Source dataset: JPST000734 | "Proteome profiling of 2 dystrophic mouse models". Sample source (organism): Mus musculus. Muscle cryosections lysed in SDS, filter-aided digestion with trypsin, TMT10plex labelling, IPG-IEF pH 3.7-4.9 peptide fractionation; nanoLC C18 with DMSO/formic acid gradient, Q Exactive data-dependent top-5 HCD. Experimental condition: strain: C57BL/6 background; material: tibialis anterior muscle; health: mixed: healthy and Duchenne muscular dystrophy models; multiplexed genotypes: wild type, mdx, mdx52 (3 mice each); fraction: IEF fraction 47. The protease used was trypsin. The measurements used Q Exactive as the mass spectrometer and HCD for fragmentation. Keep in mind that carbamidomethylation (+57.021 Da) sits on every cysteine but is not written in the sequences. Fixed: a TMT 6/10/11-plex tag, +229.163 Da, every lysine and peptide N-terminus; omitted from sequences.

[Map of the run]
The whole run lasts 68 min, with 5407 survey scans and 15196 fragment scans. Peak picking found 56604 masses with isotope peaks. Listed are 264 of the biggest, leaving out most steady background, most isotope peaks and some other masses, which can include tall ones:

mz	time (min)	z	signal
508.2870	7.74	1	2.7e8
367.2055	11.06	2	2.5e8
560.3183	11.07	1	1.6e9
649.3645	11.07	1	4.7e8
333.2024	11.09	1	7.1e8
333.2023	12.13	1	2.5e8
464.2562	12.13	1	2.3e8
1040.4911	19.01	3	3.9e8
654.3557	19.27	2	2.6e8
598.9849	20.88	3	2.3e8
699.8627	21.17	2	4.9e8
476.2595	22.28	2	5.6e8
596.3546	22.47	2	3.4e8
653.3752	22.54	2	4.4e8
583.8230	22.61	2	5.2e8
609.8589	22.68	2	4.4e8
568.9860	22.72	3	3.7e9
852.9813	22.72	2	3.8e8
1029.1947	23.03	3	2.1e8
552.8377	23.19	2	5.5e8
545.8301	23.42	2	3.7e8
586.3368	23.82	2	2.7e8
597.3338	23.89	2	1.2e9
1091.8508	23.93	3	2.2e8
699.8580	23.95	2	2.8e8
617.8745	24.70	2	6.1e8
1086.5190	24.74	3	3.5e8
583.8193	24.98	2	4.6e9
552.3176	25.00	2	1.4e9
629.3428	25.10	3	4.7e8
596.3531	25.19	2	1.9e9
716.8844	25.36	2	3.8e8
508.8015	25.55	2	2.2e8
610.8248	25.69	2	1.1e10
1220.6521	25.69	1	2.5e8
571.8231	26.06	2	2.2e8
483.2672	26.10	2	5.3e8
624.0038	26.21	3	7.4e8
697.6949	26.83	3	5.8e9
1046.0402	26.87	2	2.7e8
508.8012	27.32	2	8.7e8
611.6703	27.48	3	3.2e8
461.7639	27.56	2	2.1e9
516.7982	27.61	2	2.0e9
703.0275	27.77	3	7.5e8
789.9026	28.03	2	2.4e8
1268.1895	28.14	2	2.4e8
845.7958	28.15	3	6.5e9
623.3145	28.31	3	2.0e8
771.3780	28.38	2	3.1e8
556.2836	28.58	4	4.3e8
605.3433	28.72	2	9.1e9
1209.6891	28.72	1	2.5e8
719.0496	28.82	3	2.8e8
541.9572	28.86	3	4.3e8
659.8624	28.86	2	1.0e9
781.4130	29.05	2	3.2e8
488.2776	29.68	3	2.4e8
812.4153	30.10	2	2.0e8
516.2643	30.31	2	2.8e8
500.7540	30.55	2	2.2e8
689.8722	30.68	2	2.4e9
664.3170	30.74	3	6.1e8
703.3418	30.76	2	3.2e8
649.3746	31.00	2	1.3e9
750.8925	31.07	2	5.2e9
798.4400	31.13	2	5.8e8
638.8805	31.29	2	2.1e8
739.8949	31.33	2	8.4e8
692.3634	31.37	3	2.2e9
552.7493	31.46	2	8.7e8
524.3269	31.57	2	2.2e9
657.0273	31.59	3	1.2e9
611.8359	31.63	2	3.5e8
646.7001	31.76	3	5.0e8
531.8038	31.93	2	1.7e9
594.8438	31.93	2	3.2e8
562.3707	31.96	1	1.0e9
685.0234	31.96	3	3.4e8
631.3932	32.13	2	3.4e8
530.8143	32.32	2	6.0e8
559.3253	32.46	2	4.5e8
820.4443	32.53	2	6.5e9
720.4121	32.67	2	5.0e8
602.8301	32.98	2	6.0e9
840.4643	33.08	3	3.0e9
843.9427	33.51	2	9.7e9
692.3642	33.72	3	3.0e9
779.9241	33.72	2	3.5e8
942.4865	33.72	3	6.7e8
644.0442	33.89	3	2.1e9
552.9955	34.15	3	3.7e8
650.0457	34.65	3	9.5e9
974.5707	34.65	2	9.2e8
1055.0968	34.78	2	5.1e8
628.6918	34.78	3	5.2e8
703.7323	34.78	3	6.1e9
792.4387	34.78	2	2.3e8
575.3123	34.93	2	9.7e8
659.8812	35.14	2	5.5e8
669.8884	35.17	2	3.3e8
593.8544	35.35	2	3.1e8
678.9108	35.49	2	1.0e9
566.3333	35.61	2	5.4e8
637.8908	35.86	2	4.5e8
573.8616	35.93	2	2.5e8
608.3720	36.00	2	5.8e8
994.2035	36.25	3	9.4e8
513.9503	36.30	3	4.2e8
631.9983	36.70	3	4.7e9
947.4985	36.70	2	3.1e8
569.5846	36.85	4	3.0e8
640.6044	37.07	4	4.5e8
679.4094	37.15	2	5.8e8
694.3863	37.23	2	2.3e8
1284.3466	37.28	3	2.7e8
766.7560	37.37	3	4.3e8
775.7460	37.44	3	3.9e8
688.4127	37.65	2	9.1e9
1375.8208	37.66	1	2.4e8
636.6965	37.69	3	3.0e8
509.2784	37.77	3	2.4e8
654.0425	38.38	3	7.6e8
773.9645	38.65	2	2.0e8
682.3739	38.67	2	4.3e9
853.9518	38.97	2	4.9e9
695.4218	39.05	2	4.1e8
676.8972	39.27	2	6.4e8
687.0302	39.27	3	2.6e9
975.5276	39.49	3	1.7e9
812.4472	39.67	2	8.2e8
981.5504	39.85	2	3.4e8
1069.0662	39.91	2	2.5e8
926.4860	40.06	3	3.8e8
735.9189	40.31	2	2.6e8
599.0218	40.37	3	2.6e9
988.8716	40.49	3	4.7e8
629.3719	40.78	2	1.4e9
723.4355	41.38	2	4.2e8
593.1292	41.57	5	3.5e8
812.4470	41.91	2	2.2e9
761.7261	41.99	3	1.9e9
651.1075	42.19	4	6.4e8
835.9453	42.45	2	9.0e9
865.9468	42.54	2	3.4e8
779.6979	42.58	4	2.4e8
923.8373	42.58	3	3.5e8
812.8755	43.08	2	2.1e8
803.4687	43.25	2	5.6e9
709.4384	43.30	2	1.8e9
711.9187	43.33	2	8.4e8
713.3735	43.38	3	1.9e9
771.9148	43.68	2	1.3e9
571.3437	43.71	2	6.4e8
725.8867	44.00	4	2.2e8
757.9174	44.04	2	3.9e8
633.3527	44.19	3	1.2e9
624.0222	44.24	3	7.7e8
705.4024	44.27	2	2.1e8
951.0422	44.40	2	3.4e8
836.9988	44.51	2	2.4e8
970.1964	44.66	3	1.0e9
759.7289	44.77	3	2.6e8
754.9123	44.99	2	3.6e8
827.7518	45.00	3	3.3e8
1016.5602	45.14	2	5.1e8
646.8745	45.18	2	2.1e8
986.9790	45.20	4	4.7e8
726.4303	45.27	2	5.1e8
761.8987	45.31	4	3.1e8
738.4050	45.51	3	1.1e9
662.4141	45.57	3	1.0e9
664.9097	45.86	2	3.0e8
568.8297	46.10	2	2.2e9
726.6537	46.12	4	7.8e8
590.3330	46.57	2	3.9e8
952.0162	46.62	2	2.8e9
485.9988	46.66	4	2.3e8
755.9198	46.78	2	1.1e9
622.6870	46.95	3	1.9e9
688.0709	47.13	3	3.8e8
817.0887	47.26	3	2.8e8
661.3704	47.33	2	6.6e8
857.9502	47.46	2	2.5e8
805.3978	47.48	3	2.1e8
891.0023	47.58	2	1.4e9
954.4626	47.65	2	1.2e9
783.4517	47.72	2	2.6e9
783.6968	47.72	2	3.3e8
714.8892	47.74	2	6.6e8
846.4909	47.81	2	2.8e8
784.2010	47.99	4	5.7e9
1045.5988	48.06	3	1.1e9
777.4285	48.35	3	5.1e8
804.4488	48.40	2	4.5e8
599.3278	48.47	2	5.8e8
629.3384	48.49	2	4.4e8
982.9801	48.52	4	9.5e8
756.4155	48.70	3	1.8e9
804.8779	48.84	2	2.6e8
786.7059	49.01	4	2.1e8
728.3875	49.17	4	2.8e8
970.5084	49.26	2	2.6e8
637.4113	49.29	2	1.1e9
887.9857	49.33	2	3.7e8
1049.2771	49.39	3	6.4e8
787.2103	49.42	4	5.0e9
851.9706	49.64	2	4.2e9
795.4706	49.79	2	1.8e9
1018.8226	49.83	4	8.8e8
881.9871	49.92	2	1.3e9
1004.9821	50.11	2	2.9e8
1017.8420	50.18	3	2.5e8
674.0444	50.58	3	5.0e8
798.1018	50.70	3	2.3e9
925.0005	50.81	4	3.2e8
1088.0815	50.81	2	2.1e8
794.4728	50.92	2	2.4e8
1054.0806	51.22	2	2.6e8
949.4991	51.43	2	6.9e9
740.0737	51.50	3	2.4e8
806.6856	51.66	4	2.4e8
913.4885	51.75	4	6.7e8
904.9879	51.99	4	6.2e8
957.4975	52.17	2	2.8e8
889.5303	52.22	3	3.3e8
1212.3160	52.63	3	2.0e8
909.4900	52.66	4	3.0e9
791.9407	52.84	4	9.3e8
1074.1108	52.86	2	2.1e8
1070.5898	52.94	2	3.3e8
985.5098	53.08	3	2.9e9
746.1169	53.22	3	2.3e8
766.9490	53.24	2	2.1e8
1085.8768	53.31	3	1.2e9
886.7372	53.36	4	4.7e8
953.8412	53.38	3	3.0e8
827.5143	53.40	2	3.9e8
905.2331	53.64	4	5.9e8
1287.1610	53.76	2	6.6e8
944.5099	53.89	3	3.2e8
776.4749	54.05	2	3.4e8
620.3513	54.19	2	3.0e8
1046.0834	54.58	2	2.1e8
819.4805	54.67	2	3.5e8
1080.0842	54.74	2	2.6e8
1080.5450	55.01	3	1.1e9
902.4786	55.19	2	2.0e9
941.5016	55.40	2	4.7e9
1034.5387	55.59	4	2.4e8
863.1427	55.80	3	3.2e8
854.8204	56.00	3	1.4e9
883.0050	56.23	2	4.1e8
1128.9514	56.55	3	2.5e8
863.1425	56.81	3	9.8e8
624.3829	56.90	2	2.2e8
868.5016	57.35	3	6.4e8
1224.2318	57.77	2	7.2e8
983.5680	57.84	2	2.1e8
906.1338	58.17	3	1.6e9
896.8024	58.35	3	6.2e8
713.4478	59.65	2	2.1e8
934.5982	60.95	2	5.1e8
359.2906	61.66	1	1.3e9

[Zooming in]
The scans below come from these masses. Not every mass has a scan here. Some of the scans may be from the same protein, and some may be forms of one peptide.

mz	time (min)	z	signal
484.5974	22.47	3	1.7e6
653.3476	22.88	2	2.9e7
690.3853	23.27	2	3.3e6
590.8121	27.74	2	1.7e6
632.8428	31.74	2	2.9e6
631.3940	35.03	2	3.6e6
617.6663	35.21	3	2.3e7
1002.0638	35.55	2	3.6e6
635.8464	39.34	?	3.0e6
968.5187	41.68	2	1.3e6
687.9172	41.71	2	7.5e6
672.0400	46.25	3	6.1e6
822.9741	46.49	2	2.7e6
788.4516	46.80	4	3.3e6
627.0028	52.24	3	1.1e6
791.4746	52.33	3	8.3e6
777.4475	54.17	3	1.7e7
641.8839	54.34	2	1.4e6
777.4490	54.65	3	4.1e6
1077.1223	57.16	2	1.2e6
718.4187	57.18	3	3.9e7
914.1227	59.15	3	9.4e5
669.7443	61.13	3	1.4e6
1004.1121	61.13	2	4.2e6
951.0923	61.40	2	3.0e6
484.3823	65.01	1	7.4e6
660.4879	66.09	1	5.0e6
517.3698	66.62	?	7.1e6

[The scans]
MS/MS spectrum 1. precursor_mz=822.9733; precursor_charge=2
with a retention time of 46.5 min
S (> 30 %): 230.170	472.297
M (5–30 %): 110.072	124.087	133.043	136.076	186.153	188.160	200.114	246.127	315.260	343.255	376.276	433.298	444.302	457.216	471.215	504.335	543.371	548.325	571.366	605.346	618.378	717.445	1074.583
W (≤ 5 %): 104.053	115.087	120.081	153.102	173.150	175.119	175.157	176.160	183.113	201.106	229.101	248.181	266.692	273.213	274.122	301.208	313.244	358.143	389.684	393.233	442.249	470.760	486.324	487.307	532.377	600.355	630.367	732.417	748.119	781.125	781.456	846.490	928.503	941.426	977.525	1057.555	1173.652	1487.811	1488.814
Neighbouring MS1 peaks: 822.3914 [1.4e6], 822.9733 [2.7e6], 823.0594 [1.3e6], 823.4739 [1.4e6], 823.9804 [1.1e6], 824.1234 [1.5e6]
Marked peaks: 230.170: tag ion, 472.297: b2, 571.366: b3, 376.276: y1, 1074.583: y7, 343.255: b1, 315.260: a1, 444.302: a2, 543.371: a3, 618.378: y3, 504.335: y2, 717.445: y4, 358.143: PME internal, 928.503: b6, 487.307: y2-17, 846.490: y5, 104.053: imm M, 229.101: PM internal, 1173.652: y8, 201.106: PM-28 internal, 977.525: y6, 781.456: b5-18, 486.324: y2-18, 1057.555: y7-17
Best match: LEVPMEVNQK (very strong)
Protein: Basal cell adhesion molecule (Bcam, Q9R069)

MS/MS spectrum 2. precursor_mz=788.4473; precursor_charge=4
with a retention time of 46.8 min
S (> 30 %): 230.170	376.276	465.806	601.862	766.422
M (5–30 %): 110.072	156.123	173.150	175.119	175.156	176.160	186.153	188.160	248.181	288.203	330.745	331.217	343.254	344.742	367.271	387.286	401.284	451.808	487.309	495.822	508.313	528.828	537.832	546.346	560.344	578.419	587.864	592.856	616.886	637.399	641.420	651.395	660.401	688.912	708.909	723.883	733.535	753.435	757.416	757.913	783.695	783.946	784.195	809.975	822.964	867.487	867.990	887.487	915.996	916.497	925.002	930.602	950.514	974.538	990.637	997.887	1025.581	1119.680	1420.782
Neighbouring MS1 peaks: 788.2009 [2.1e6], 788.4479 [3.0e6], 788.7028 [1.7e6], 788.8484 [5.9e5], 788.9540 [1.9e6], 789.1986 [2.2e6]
Marked peaks: 230.170: tag ion, 376.276: y1, 784.195: parent-17^4 isotope, 367.271: y2^2, 783.946: parent-17^4, 495.822: y4^2, 651.395: y7-18^2, 560.344: y5^2, 916.497: b12^2 isotope, 616.886: y6^2, 733.535: y2, 487.309: y4-17^2, 660.401: y7^2, 950.514: b13-18^2, 915.996: b12^2, 783.695: parent-18^4, 990.637: y4, 1119.680: y5
Best match: SKLEQQVDDLESSLEQEKK via the M+1 peak (weak); else SKLEQQ[Deamidated]VDDLESSLEQEKK (very weak); else SKLEQ[Deamidated]QVDDLESSLEQEKK (very weak)
Protein: Myosin-3 (Myh3, P13541), if the peptide is right

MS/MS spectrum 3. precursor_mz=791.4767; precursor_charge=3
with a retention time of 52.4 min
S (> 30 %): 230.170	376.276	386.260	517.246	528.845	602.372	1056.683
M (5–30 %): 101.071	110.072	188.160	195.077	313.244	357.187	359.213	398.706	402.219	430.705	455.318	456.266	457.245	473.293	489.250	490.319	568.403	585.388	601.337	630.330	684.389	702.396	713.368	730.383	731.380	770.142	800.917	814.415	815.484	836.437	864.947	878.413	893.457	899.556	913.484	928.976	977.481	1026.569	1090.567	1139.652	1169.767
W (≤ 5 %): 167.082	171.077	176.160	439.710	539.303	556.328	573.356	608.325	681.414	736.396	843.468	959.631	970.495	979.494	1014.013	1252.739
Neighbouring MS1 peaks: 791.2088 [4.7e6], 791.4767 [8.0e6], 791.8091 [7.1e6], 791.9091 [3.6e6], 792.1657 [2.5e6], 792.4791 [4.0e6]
Marked peaks: 230.170: tag ion, 602.372: y3, 517.246: b3, 528.845: y5^2, 376.276: y1, 1056.683: y5, 814.415: b6-64, 913.484: b7-64, 585.388: y6^2, 878.413: b6, 1026.569: b8-64, 630.330: b4, 713.368: b5-18, 402.219: b2, 731.380: b5, 977.481: b7, 770.142: parent-64^3, 1139.652: b9-64, 1169.767: y6, 489.250: a3, 1090.567: b8, 568.403: LPK internal, 959.631: y4, 681.414: PKPE internal, 1252.739: b10-64
Best match: GDDITM[Oxidation]VLILPKPEK (very strong)
Protein: Antithrombin-III (Serpinc1, P32261)

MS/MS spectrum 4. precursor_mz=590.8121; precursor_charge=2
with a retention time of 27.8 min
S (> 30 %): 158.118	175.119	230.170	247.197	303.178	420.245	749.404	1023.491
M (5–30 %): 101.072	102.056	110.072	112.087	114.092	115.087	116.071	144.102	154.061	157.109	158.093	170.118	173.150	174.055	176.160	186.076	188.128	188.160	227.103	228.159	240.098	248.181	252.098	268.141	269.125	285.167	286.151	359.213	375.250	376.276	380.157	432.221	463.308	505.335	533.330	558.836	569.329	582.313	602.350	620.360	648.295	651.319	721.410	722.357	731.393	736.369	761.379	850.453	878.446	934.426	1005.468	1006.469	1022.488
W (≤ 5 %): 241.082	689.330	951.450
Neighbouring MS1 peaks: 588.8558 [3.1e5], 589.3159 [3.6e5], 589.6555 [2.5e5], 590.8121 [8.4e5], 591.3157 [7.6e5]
Marked peaks: 303.178: y2, 230.170: tag ion, 175.119: y1, 420.245: b1, 749.404: b4, 533.330: b2, 620.360: b3, 158.093: y1-17, 878.446: b5, 286.151: y2-17, 432.221: y3, 761.379: y6, 721.410: a4, 112.087: imm R-17, 102.056: imm E, 157.109: y1-18, 731.393: b4-18, 101.072: imm Q, 602.350: b3-18, 648.295: y5, 505.335: a2, 850.453: a5, 285.167: y2-18
Best match: W[Trp->Kynurenin]LSEEQR (strong)
Protein: Complement C5 (C5, P06684)

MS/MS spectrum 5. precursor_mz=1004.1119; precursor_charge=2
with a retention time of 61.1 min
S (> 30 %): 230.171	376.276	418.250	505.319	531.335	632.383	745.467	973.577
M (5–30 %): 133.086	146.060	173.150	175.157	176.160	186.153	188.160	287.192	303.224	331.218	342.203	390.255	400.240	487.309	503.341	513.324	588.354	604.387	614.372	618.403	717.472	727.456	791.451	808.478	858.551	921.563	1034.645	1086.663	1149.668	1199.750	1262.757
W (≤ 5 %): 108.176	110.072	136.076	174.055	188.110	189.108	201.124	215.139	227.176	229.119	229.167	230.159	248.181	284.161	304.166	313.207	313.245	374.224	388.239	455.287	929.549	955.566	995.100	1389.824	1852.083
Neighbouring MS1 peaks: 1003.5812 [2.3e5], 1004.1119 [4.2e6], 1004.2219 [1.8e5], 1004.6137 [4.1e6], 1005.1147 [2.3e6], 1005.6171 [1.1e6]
Marked peaks: 230.171: tag ion, 973.577: b7, 376.276: y1, 632.383: b4, 418.250: b2, 505.319: y2, 531.335: b3, 745.467: b5, 618.403: y3, 331.218: b1, 808.478: y4, 1034.645: y6, 614.372: b4-18, 503.341: a3, 858.551: b6, 1086.663: b8, 791.451: y4-17, 303.224: a1, 390.255: a2, 921.563: y5, 727.456: b5-18, 400.240: b2-18, 1199.750: b9, 487.309: y2-18, 604.387: a4, 1149.668: y7, 513.324: b3-18, 342.203: LLD internal, 717.472: a5, 1262.757: y8, 955.566: b7-18, 201.124: SL internal, 304.166: IW[Trp->Kynurenin] internal, 995.100: parent-18^2, 227.176: LL internal, 1389.824: b10, 229.119: LD internal, 215.139: LT internal, 455.287: LLDL internal
Best match: TSLTLLDLIW[Trp->Kynurenin]LEK (strong)
Protein: NADH-ubiquinone oxidoreductase chain 5 (Mtnd5, P03921)

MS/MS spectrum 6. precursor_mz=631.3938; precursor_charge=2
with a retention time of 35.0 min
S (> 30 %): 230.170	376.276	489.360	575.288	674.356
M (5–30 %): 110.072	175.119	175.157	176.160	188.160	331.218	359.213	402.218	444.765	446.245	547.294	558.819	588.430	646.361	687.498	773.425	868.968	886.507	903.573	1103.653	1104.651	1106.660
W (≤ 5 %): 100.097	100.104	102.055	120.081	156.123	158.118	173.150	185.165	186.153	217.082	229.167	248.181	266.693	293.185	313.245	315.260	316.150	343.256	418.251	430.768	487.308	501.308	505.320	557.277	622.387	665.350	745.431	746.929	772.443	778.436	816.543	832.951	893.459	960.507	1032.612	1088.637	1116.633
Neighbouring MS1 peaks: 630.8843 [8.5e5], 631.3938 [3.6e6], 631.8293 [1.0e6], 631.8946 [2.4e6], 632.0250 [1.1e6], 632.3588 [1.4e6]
Marked peaks: 230.170: tag ion, 376.276: y1, 575.288: b3, 674.356: b4, 489.360: y2, 773.425: b5, 359.213: b1, 588.430: y3, 331.218: a1, 903.573: y6, 547.294: a3, 446.245: b2, 886.507: b6, 687.498: y4, 646.361: a4, 418.251: a2, 316.150: SEV internal, 622.387: parent-18^2, 745.431: a5, 217.082: SE internal, 102.055: imm E, 816.543: y5, 557.277: b3-18
Best match: ESEVVLK (very strong)
Protein: ATP-binding cassette sub-family F member 3 (Abcf3, Q8K268)

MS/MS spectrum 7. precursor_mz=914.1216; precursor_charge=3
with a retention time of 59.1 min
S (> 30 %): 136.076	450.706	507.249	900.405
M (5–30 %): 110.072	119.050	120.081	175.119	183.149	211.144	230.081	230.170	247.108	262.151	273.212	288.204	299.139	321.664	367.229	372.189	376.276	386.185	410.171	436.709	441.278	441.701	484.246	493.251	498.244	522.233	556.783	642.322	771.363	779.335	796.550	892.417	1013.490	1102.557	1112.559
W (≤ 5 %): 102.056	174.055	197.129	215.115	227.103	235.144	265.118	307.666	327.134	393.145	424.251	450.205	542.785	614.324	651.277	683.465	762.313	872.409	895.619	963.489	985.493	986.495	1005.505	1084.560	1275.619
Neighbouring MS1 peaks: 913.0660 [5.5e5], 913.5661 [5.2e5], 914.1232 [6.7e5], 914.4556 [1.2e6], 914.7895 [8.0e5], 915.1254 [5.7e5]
Marked peaks: 450.706: b5^2, 136.076: imm Y, 507.249: b6^2, 900.405: b5, 386.185: b4^2, 1013.490: b6, 183.149: PL-28 internal, 1102.557: y9, 211.144: PL internal, 1112.559: b7, 230.170: tag ion, 321.664: b3^2, 299.139: YY-28 internal, 262.151: y2, 247.108: YT-18 internal, 556.783: b7^2, 367.229: b1, 892.417: y7, 779.335: y6, 441.701: b5-18^2, 498.244: b6-18^2, 175.119: y1, 771.363: b4, 642.322: b3, 522.233: y4, 110.072: imm H, 872.409: a5, 651.277: y5, 265.118: YT internal, 985.493: y16^2, 102.056: imm E, 1084.560: a7, 424.251: b2, 327.134: YY internal, 614.324: a3, 762.313: y6-17, 1005.505: y8, 197.129: VP internal, 1275.619: b8
Best match: HGW[Dioxidation]EELVYYTVPLIQEMESR (strong)
Protein: Protein NipSnap homolog 2 (Nipsnap2, O55126)

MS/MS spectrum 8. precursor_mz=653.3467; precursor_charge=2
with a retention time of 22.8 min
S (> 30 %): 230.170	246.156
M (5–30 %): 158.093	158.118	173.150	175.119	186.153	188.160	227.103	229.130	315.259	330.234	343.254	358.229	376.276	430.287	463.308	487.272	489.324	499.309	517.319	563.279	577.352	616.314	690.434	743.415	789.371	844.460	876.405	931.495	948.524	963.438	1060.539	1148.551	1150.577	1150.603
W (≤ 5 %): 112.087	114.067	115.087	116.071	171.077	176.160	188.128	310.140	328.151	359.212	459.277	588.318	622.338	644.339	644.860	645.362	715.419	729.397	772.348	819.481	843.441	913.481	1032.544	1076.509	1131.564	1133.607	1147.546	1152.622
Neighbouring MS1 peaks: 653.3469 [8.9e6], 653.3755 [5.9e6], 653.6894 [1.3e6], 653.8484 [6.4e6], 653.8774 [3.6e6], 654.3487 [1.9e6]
Marked peaks: 230.170: tag ion, 246.156: y2, 175.119: y1, 517.319: b3, 343.254: b1, 430.287: b2, 315.259: a1, 963.438: y9, 743.415: b5, 563.279: y5, 158.093: y1-17, 229.130: y2-17, 789.371: y7, 844.460: b6, 499.309: b3-18, 489.324: a3, 1060.539: b8, 931.495: b7, 227.103: PE internal, 876.405: y8, 112.087: imm R-17, 913.481: b7-18, 1032.544: a8, 310.140: PET-18 internal, 715.419: a5, 1131.564: b9, 644.339: parent-18^2, 328.151: PET internal, 772.348: y7-17
Best match: LSSPETSEAR (very strong)
Protein: Alpha-protein kinase 3 (Alpk3, Q924C5)
Further peaks fit a co-eluting peptide: QEELNSK, 2+, precursor 653.37. Ions: 376.276: y1, 463.308: y2, 487.272: b2, 577.352: y3, 616.314: b3, 690.434: y4, 729.397: b4, 819.481: y5, 843.441: b5, 948.524: y6

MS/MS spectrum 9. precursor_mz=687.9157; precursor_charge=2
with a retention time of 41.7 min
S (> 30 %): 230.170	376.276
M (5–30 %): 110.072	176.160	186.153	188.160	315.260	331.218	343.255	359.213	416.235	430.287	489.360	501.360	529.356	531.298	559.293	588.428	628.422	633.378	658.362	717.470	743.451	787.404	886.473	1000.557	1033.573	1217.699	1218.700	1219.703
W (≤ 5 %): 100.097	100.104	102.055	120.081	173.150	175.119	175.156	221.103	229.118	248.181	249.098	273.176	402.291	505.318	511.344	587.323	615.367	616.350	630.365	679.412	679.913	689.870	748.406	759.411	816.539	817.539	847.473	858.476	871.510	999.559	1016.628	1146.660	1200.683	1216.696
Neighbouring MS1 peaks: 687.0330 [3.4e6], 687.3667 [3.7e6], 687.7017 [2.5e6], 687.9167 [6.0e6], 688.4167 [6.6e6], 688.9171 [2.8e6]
Marked peaks: 230.170: tag ion, 376.276: y1, 787.404: b5, 559.293: b3, 359.213: b1, 489.360: y2, 331.218: a1, 658.362: b4, 416.235: b2, 886.473: b6, 588.428: y3, 531.298: a3, 717.470: y4, 630.365: a4, 999.559: b7, 1016.628: y7, 817.539: y5 isotope, 816.539: y5, 759.411: a5, 858.476: a6, 102.055: imm E
Best match: EGE[Methyl]VEVLK (strong)
Protein: Caveolae-associated protein 1 (Cavin1, O54724)

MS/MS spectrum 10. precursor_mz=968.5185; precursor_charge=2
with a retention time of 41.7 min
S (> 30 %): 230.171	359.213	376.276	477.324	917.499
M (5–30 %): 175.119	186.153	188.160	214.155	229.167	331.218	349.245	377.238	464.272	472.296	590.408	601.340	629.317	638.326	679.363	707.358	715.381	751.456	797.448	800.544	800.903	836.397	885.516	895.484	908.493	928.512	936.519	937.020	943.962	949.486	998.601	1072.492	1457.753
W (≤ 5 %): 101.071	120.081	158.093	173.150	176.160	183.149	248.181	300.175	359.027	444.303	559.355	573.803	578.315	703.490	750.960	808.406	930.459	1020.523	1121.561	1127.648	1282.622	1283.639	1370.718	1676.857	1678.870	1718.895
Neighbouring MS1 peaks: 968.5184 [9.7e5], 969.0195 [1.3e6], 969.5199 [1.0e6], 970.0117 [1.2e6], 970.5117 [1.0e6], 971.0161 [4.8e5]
Marked peaks: 230.171: tag ion, 359.213: b1, 376.276: y1, 477.324: y2, 937.020: parent-64^2 isotope, 800.544: y5, 590.408: y3, 601.340: b3, 936.519: parent-64^2, 331.218: a1, 1072.492: b7-64, 715.381: b4, 472.296: b2, 444.303: a2, 1282.622: b9-64, 703.490: y4
Best match: ELENM[Oxidation]CNPIITK (very strong)
Protein: Heat shock 70 kDa protein 1-like (Hspa1l, P16627)

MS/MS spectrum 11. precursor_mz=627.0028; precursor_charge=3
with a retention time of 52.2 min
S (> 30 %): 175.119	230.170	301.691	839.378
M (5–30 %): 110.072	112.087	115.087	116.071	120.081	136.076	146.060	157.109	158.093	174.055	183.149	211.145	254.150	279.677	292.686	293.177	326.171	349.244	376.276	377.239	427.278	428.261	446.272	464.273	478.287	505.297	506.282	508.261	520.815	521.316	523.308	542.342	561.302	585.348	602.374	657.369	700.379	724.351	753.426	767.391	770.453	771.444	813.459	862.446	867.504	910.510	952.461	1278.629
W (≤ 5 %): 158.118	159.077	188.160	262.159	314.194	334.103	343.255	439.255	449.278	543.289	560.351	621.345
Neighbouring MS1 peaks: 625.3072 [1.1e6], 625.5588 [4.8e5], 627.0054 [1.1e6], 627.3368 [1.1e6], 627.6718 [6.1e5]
Marked peaks: 839.378: b4, 301.691: y5^2, 175.119: y1, 230.170: tag ion, 183.149: LP-28 internal, 506.282: b2, 464.273: y8^2, 377.239: b1, 602.374: y5, 952.461: b5, 211.145: LP internal, 521.316: y9^2 isotope, 120.081: imm F, 585.348: y5-17, 520.815: y9^2, 326.171: DLP internal, 112.087: imm R-17, 292.686: y5-18^2, 700.379: y6-17, 349.244: a1, 427.278: y3-17, 428.261: GTLR internal, 724.351: b3, 157.109: y1-18, 158.093: y1-17, 910.510: y8-17, 293.177: y5-17^2, 478.287: a2, 813.459: y7-17, 439.255: DLPL internal, 314.194: y2-17, 334.103: W[Dioxidation]D internal, 159.077: GT internal
Best match: FEW[Dioxidation]DLPLDGTLRR (strong)
Protein: Extended synaptotagmin-1 (Esyt1, Q3U7R1)

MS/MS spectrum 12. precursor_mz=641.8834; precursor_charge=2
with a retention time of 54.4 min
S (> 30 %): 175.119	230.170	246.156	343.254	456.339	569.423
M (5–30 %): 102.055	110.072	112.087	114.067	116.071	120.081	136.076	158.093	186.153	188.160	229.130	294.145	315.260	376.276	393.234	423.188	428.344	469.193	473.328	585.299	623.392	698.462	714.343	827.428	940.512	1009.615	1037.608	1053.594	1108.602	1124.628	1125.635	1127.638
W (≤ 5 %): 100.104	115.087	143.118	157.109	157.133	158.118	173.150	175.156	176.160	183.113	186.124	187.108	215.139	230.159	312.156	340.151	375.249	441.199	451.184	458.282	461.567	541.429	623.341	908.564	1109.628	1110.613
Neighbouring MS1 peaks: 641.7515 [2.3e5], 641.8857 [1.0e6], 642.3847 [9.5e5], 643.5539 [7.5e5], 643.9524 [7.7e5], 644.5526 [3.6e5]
Marked peaks: 230.170: tag ion, 246.156: y2, 456.339: b2, 343.254: b1, 175.119: y1, 569.423: b3, 315.260: a1, 158.093: y1-17, 940.512: y8, 1009.615: a7, 1037.608: b7, 229.130: y2-17, 102.055: imm E, 827.428: y7, 585.299: y5, 112.087: imm R-17, 698.462: b4, 714.343: y6, 469.193: ED[Dehydrated]LE internal, 428.344: a2, 541.429: a3, 340.151: IED[Dehydrated] internal, 157.109: y1-18, 908.564: b6
Best match: LLIED[Dehydrated]LEAR (strong)
Protein: NADH dehydrogenase [ubiquinone] 1 alpha subcomplex subunit 13 (Ndufa13, Q9ERS2)

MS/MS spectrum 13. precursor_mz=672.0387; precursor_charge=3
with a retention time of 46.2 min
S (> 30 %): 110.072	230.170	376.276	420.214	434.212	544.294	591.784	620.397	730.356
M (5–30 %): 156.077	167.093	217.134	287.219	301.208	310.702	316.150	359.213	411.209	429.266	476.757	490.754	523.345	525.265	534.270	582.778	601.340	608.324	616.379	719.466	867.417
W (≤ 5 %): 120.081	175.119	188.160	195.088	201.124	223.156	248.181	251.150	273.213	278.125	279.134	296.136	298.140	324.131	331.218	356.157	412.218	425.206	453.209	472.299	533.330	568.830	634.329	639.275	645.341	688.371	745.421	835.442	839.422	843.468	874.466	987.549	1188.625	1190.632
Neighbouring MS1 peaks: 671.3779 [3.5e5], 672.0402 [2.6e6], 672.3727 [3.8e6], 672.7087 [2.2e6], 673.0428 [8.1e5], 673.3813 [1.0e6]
Marked peaks: 110.072: imm H, 620.397: y3, 434.212: b6^2, 730.356: b5, 376.276: y1, 544.294: b3, 591.784: b9^2, 230.170: tag ion, 582.778: b9-18^2, 523.345: y2, 490.754: b7^2, 167.093: GH-28 internal, 867.417: b6, 719.466: y4, 534.270: b8^2, 525.265: b8-18^2, 429.266: b2, 301.208: b1, 310.702: y3^2, 316.150: LSD internal, 324.131: EGH internal, 195.088: GH internal, 839.422: a6, 251.150: HL internal, 120.081: imm F, 201.124: LS internal, 453.209: HLSD internal, 425.206: b6-18^2, 273.213: a1, 298.140: LSD-18 internal, 223.156: HL-28 internal
Best match: AQDEGHLSDIVPFK (very strong)
Protein: Trifunctional enzyme subunit beta, mitochondrial (Hadhb, Q99JY0)

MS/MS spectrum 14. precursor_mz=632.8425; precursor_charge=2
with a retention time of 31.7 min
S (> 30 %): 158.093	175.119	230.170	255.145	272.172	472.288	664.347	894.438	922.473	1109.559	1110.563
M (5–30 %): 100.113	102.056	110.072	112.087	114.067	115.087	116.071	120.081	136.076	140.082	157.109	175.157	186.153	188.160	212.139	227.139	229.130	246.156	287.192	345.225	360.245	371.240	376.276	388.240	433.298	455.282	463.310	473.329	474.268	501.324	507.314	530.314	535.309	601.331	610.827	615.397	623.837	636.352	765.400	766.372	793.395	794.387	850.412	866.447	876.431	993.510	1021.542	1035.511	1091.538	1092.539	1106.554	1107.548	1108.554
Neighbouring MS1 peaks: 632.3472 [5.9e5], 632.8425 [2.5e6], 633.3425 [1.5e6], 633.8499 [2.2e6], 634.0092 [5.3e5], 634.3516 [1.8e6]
Marked peaks: 175.119: y1, 230.170: tag ion, 255.145: y2-17, 272.172: y2, 472.288: y4, 158.093: y1-17, 664.347: b4, 894.438: b6, 876.431: b6-18, 793.395: b5, 112.087: imm R-17, 535.309: b3, 601.331: y5, 102.056: imm E, 388.240: b2, 287.192: b1, 120.081: imm F, 866.447: a6, 636.352: a4, 360.245: a2, 993.510: b7, 765.400: a5, 157.109: y1-18, 507.314: a3, 623.837: parent-18^2, 371.240: y3
Best match: GTFEETVPR (very strong)
Protein: IgE-binding protein (Iap, P03975)

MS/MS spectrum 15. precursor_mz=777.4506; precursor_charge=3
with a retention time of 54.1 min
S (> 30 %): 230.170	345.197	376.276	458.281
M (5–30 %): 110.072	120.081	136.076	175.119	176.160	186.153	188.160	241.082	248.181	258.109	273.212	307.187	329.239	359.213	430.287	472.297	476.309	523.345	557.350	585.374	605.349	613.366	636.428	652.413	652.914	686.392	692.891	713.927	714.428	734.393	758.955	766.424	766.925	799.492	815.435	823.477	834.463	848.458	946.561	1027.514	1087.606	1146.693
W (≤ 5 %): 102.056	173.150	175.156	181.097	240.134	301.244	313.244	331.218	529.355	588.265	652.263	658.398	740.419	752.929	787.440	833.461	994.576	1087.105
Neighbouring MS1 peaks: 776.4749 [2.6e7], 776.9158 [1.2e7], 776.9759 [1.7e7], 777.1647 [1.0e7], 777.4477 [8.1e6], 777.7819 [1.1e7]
Marked peaks: none made
Best match: none found

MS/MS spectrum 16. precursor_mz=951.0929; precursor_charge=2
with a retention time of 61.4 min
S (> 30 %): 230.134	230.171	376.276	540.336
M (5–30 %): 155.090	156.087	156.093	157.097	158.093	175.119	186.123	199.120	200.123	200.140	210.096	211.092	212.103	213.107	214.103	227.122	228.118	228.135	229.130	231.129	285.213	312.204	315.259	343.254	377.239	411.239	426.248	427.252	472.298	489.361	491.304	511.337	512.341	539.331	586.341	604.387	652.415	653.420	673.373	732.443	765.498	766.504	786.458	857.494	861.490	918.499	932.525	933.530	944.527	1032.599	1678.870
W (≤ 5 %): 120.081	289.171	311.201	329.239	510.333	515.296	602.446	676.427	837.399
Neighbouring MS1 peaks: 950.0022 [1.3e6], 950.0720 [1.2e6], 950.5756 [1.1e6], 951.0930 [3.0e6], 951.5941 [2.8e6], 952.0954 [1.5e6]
Marked peaks: 230.171: tag ion, 376.276: y1, 489.361: y2, 343.254: b1, 472.298: b2, 857.494: b6, 786.458: b5, 673.373: b4, 586.341: b3, 315.259: a1, 944.527: b7, 602.446: y3
Best match: IENSLASLLELLK (very strong)
Protein: N-alpha-acetyltransferase 25, NatB auxiliary subunit (Naa25, Q8BWZ3)

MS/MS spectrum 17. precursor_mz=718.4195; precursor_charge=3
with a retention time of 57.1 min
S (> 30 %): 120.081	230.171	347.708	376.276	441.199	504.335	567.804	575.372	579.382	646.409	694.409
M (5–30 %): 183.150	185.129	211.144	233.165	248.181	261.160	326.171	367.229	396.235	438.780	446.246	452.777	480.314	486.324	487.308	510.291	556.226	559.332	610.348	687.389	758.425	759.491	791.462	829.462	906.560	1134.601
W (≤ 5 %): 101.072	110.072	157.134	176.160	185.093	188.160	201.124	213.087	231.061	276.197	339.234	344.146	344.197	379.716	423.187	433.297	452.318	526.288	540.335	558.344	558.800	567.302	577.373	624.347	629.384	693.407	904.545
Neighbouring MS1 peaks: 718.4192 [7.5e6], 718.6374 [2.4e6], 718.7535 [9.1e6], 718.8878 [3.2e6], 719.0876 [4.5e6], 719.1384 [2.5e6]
Marked peaks: 694.409: b4, 567.804: b8^2, 376.276: y1, 575.372: y3, 441.199: DPID internal, 504.335: y2, 646.409: y4, 230.171: tag ion, 579.382: b3, 347.708: b4^2, 120.081: imm F, 396.235: b5^2, 480.314: b2, 367.229: b1, 183.150: PI-28 internal, 487.308: y2-17, 326.171: DPI internal, 233.165: IF-28 internal, 1134.601: b8, 510.291: b7^2, 559.332: y8-17^2, 211.144: PI internal, 759.491: y5, 261.160: IF internal, 452.777: b6^2, 486.324: y2-18, 906.560: y6, 185.129: LA internal, 791.462: b5, 110.072: imm H, 157.134: LA-28 internal, 904.545: b6, 624.347: b9^2, 344.146: IDD internal, 101.072: imm Q, 339.234: a1, 558.800: b8-18^2, 231.061: DD internal, 629.384: y4-17, 452.318: a2, 185.093: DP-28 internal, 213.087: DP internal, 558.344: y3-17
Best match: HLVDPIDDIFLAAQK (very strong)
Protein: D-glutamate cyclase, mitochondrial (Dglucy, Q8BH86)

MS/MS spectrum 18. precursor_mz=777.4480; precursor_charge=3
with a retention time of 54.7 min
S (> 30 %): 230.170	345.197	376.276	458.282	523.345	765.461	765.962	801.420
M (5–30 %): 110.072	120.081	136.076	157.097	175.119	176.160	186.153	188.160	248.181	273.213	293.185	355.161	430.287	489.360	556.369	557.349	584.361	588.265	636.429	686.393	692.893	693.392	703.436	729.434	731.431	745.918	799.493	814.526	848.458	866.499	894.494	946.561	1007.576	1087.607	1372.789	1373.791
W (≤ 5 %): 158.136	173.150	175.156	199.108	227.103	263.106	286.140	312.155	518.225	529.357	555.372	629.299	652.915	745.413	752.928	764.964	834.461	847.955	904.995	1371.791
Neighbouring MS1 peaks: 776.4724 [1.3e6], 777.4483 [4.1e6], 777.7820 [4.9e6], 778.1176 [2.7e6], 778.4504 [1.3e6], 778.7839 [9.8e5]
Marked peaks: none made
Best match: no reliable match

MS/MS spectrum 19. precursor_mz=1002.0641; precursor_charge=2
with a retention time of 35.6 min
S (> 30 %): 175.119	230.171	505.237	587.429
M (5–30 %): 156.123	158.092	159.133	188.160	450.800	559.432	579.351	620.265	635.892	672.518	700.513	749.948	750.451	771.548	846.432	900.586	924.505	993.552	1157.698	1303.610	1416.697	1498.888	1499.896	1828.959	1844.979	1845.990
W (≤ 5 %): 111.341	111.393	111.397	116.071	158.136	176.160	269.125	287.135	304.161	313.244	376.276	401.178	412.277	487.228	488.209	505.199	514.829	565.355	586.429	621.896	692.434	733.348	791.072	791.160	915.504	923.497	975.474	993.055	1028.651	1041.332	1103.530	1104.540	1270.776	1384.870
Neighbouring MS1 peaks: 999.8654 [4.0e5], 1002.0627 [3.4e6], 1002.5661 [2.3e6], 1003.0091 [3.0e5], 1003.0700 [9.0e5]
Marked peaks: 505.237: y4, 230.171: tag ion, 175.119: y1, 587.429: b1, 579.351: b6^2, 1499.896: b9 isotope, 635.892: b7^2, 1498.888: b9, 993.552: parent-17^2, 700.513: b2, 750.451: b9^2 isotope, 749.948: b9^2, 846.432: y7, 559.432: a1, 771.548: b3, 900.586: b4, 1416.697: y12, 1157.698: b6, 158.092: y1-17, 672.518: a2, 620.265: y5, 1303.610: y11, 1028.651: b5, 401.178: y3-17, 304.161: y2, 488.209: y4-17, 1270.776: b7, 993.055: parent-18^2, 287.135: y2-17, 733.348: y6, 1104.540: y9 isotope, 692.434: b8^2, 487.228: y4-18, 1103.530: y9, 975.474: y8
Best match: KLAEQELLDSNER (very strong)
Protein: Myosin-3 (Myh3, P13541)

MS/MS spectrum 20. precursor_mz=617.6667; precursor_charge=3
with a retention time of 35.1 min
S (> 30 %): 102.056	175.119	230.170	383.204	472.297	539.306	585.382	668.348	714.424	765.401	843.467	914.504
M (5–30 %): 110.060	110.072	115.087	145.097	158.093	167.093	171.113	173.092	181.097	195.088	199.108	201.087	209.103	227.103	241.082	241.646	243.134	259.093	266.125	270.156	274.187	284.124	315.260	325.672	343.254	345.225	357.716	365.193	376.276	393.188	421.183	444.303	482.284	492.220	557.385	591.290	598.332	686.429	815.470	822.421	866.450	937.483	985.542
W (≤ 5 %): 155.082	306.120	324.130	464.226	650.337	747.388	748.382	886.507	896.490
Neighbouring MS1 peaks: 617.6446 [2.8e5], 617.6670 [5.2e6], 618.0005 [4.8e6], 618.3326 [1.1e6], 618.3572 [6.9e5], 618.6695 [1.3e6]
Marked peaks: 843.467: b5, 765.401: y7, 714.424: b4, 472.297: b2, 539.306: y5, 585.382: b3, 102.056: imm E, 175.119: y1, 230.170: tag ion, 914.504: b6, 668.348: y6, 383.204: y7^2, 110.072: imm H, 199.108: TP internal, 241.082: EE-18 internal, 343.254: b1, 345.225: y3, 173.092: AT internal, 259.093: EE internal, 815.470: a5, 985.542: b7, 227.103: PE internal, 266.125: GHA internal, 686.429: a4, 482.284: y4, 492.220: PEGHA internal, 365.193: GHAV internal, 274.187: y2, 866.450: y8, 195.088: GH internal, 591.290: PEGHAV internal, 315.260: a1, 325.672: y6-18^2, 201.087: EA internal, 557.385: a3, 444.303: a2, 284.124: PEG internal, 181.097: TP-18 internal, 158.093: y1-17, 270.156: y5^2, 243.134: EL internal, 209.103: HA internal, 421.183: PEGH internal, 171.113: AV internal, 167.093: GH-28 internal, 145.097: AT-28 internal, 241.646: y4^2, 937.483: y9, 155.082: AT-18 internal, 650.337: y6-18, 747.388: y7-18, 896.490: b6-18, 306.120: EGH-18 internal, 886.507: a6, 324.130: EGH internal
Best match: LELEEAATPEGHAVR (very strong)
Protein: Laminin subunit alpha-5 (Lama5, Q61001)

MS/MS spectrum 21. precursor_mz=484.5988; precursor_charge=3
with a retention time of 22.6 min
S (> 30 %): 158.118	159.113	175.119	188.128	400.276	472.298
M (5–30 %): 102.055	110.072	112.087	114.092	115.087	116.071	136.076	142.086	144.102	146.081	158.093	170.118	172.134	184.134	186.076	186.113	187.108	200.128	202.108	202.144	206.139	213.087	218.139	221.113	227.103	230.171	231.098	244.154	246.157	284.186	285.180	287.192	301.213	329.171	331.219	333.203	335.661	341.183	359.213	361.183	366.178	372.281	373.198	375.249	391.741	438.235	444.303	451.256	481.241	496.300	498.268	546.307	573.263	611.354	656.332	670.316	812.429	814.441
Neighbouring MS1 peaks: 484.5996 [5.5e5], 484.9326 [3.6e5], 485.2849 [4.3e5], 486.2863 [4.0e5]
Marked peaks: 175.119: y1, 400.276: b2, 230.171: tag ion, 361.183: y3, 112.087: imm R-17, 287.192: b1, 158.093: y1-17, 372.281: a2, 670.316: y6, 546.307: b8^2, 102.055: imm E, 573.263: y5, 335.661: y6^2, 391.741: b5^2
Best match: GIPERPPDADR (very strong)
Protein: Kinesin-like protein KIF13A (Kif13a, Q9EQW7)

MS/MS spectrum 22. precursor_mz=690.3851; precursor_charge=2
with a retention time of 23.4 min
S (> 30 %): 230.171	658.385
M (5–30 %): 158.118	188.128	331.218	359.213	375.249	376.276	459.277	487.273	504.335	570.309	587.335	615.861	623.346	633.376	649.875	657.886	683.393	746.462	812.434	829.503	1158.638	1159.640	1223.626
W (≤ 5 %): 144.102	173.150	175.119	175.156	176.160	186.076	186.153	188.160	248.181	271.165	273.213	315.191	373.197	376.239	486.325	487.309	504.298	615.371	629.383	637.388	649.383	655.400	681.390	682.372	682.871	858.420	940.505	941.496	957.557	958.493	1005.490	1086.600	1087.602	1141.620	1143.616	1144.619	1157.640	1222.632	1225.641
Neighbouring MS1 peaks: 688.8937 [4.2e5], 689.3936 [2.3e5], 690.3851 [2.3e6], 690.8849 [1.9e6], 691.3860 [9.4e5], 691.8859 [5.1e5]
Marked peaks: 658.385: parent-64^2, 230.171: tag ion, 359.213: b1, 376.276: y1, 504.335: y2, 331.218: a1, 487.273: b2, 812.434: b5-64, 570.309: b3-64, 633.376: y3, 459.277: a2, 829.503: y5-64, 746.462: y4, 683.393: b4-64, 957.557: y6-64, 615.371: y3-18, 487.309: y2-17, 858.420: b5-18, 486.325: y2-18
Best match: EQM[Oxidation]LEQK (very strong)
Protein: Sarcolemmal membrane-associated protein (Slmap, Q3URD3)

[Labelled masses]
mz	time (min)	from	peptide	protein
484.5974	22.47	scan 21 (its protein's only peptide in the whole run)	GIPERPPDADR	Kif13a (rests on one peptide)
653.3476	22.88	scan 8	LSSPETSEAR	Alpk3
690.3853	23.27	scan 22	EQM[Oxidation]LEQK	Slmap
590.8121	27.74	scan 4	W[Trp->Kynurenin]LSEEQR	C5
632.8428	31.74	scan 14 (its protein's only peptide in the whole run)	GTFEETVPR	Iap (rests on one peptide)
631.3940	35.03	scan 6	ESEVVLK	Abcf3
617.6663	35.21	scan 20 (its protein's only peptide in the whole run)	LELEEAATPEGHAVR	Lama5 (rests on one peptide)
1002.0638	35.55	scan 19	KLAEQELLDSNER	Myh3
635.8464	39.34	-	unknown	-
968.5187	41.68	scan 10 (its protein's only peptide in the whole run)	ELENM[Oxidation]CNPIITK	Hspa1l (rests on one peptide)
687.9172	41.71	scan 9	EGE[Methyl]VEVLK	Cavin1
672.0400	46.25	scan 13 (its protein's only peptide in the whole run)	AQDEGHLSDIVPFK	Hadhb (rests on one peptide)
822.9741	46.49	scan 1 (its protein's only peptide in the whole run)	LEVPMEVNQK	Bcam (rests on one peptide)
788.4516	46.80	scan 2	SKLEQQVDDLESSLEQEKK via the M+1 peak (uncertain)	Myh3, if the peptide is right
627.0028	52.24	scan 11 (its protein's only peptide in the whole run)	FEW[Dioxidation]DLPLDGTLRR	Esyt1 (rests on one peptide)
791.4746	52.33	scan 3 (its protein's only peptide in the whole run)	GDDITM[Oxidation]VLILPKPEK	Serpinc1 (rests on one peptide)
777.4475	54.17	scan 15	unknown	-
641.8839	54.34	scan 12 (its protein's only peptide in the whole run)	LLIED[Dehydrated]LEAR	Ndufa13 (rests on one peptide)
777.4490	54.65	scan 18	unknown	-
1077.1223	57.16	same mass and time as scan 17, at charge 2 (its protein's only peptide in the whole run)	HLVDPIDDIFLAAQK	Dglucy (rests on one peptide)
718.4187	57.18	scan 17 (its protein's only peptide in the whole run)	HLVDPIDDIFLAAQK	Dglucy (rests on one peptide)
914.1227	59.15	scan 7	HGW[Dioxidation]EELVYYTVPLIQEMESR	Nipsnap2
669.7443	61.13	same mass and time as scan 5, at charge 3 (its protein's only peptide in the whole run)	TSLTLLDLIW[Trp->Kynurenin]LEK	Mtnd5 (rests on one peptide)
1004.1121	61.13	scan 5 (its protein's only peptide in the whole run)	TSLTLLDLIW[Trp->Kynurenin]LEK	Mtnd5 (rests on one peptide)
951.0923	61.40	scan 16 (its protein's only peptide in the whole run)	IENSLASLLELLK	Naa25 (rests on one peptide)
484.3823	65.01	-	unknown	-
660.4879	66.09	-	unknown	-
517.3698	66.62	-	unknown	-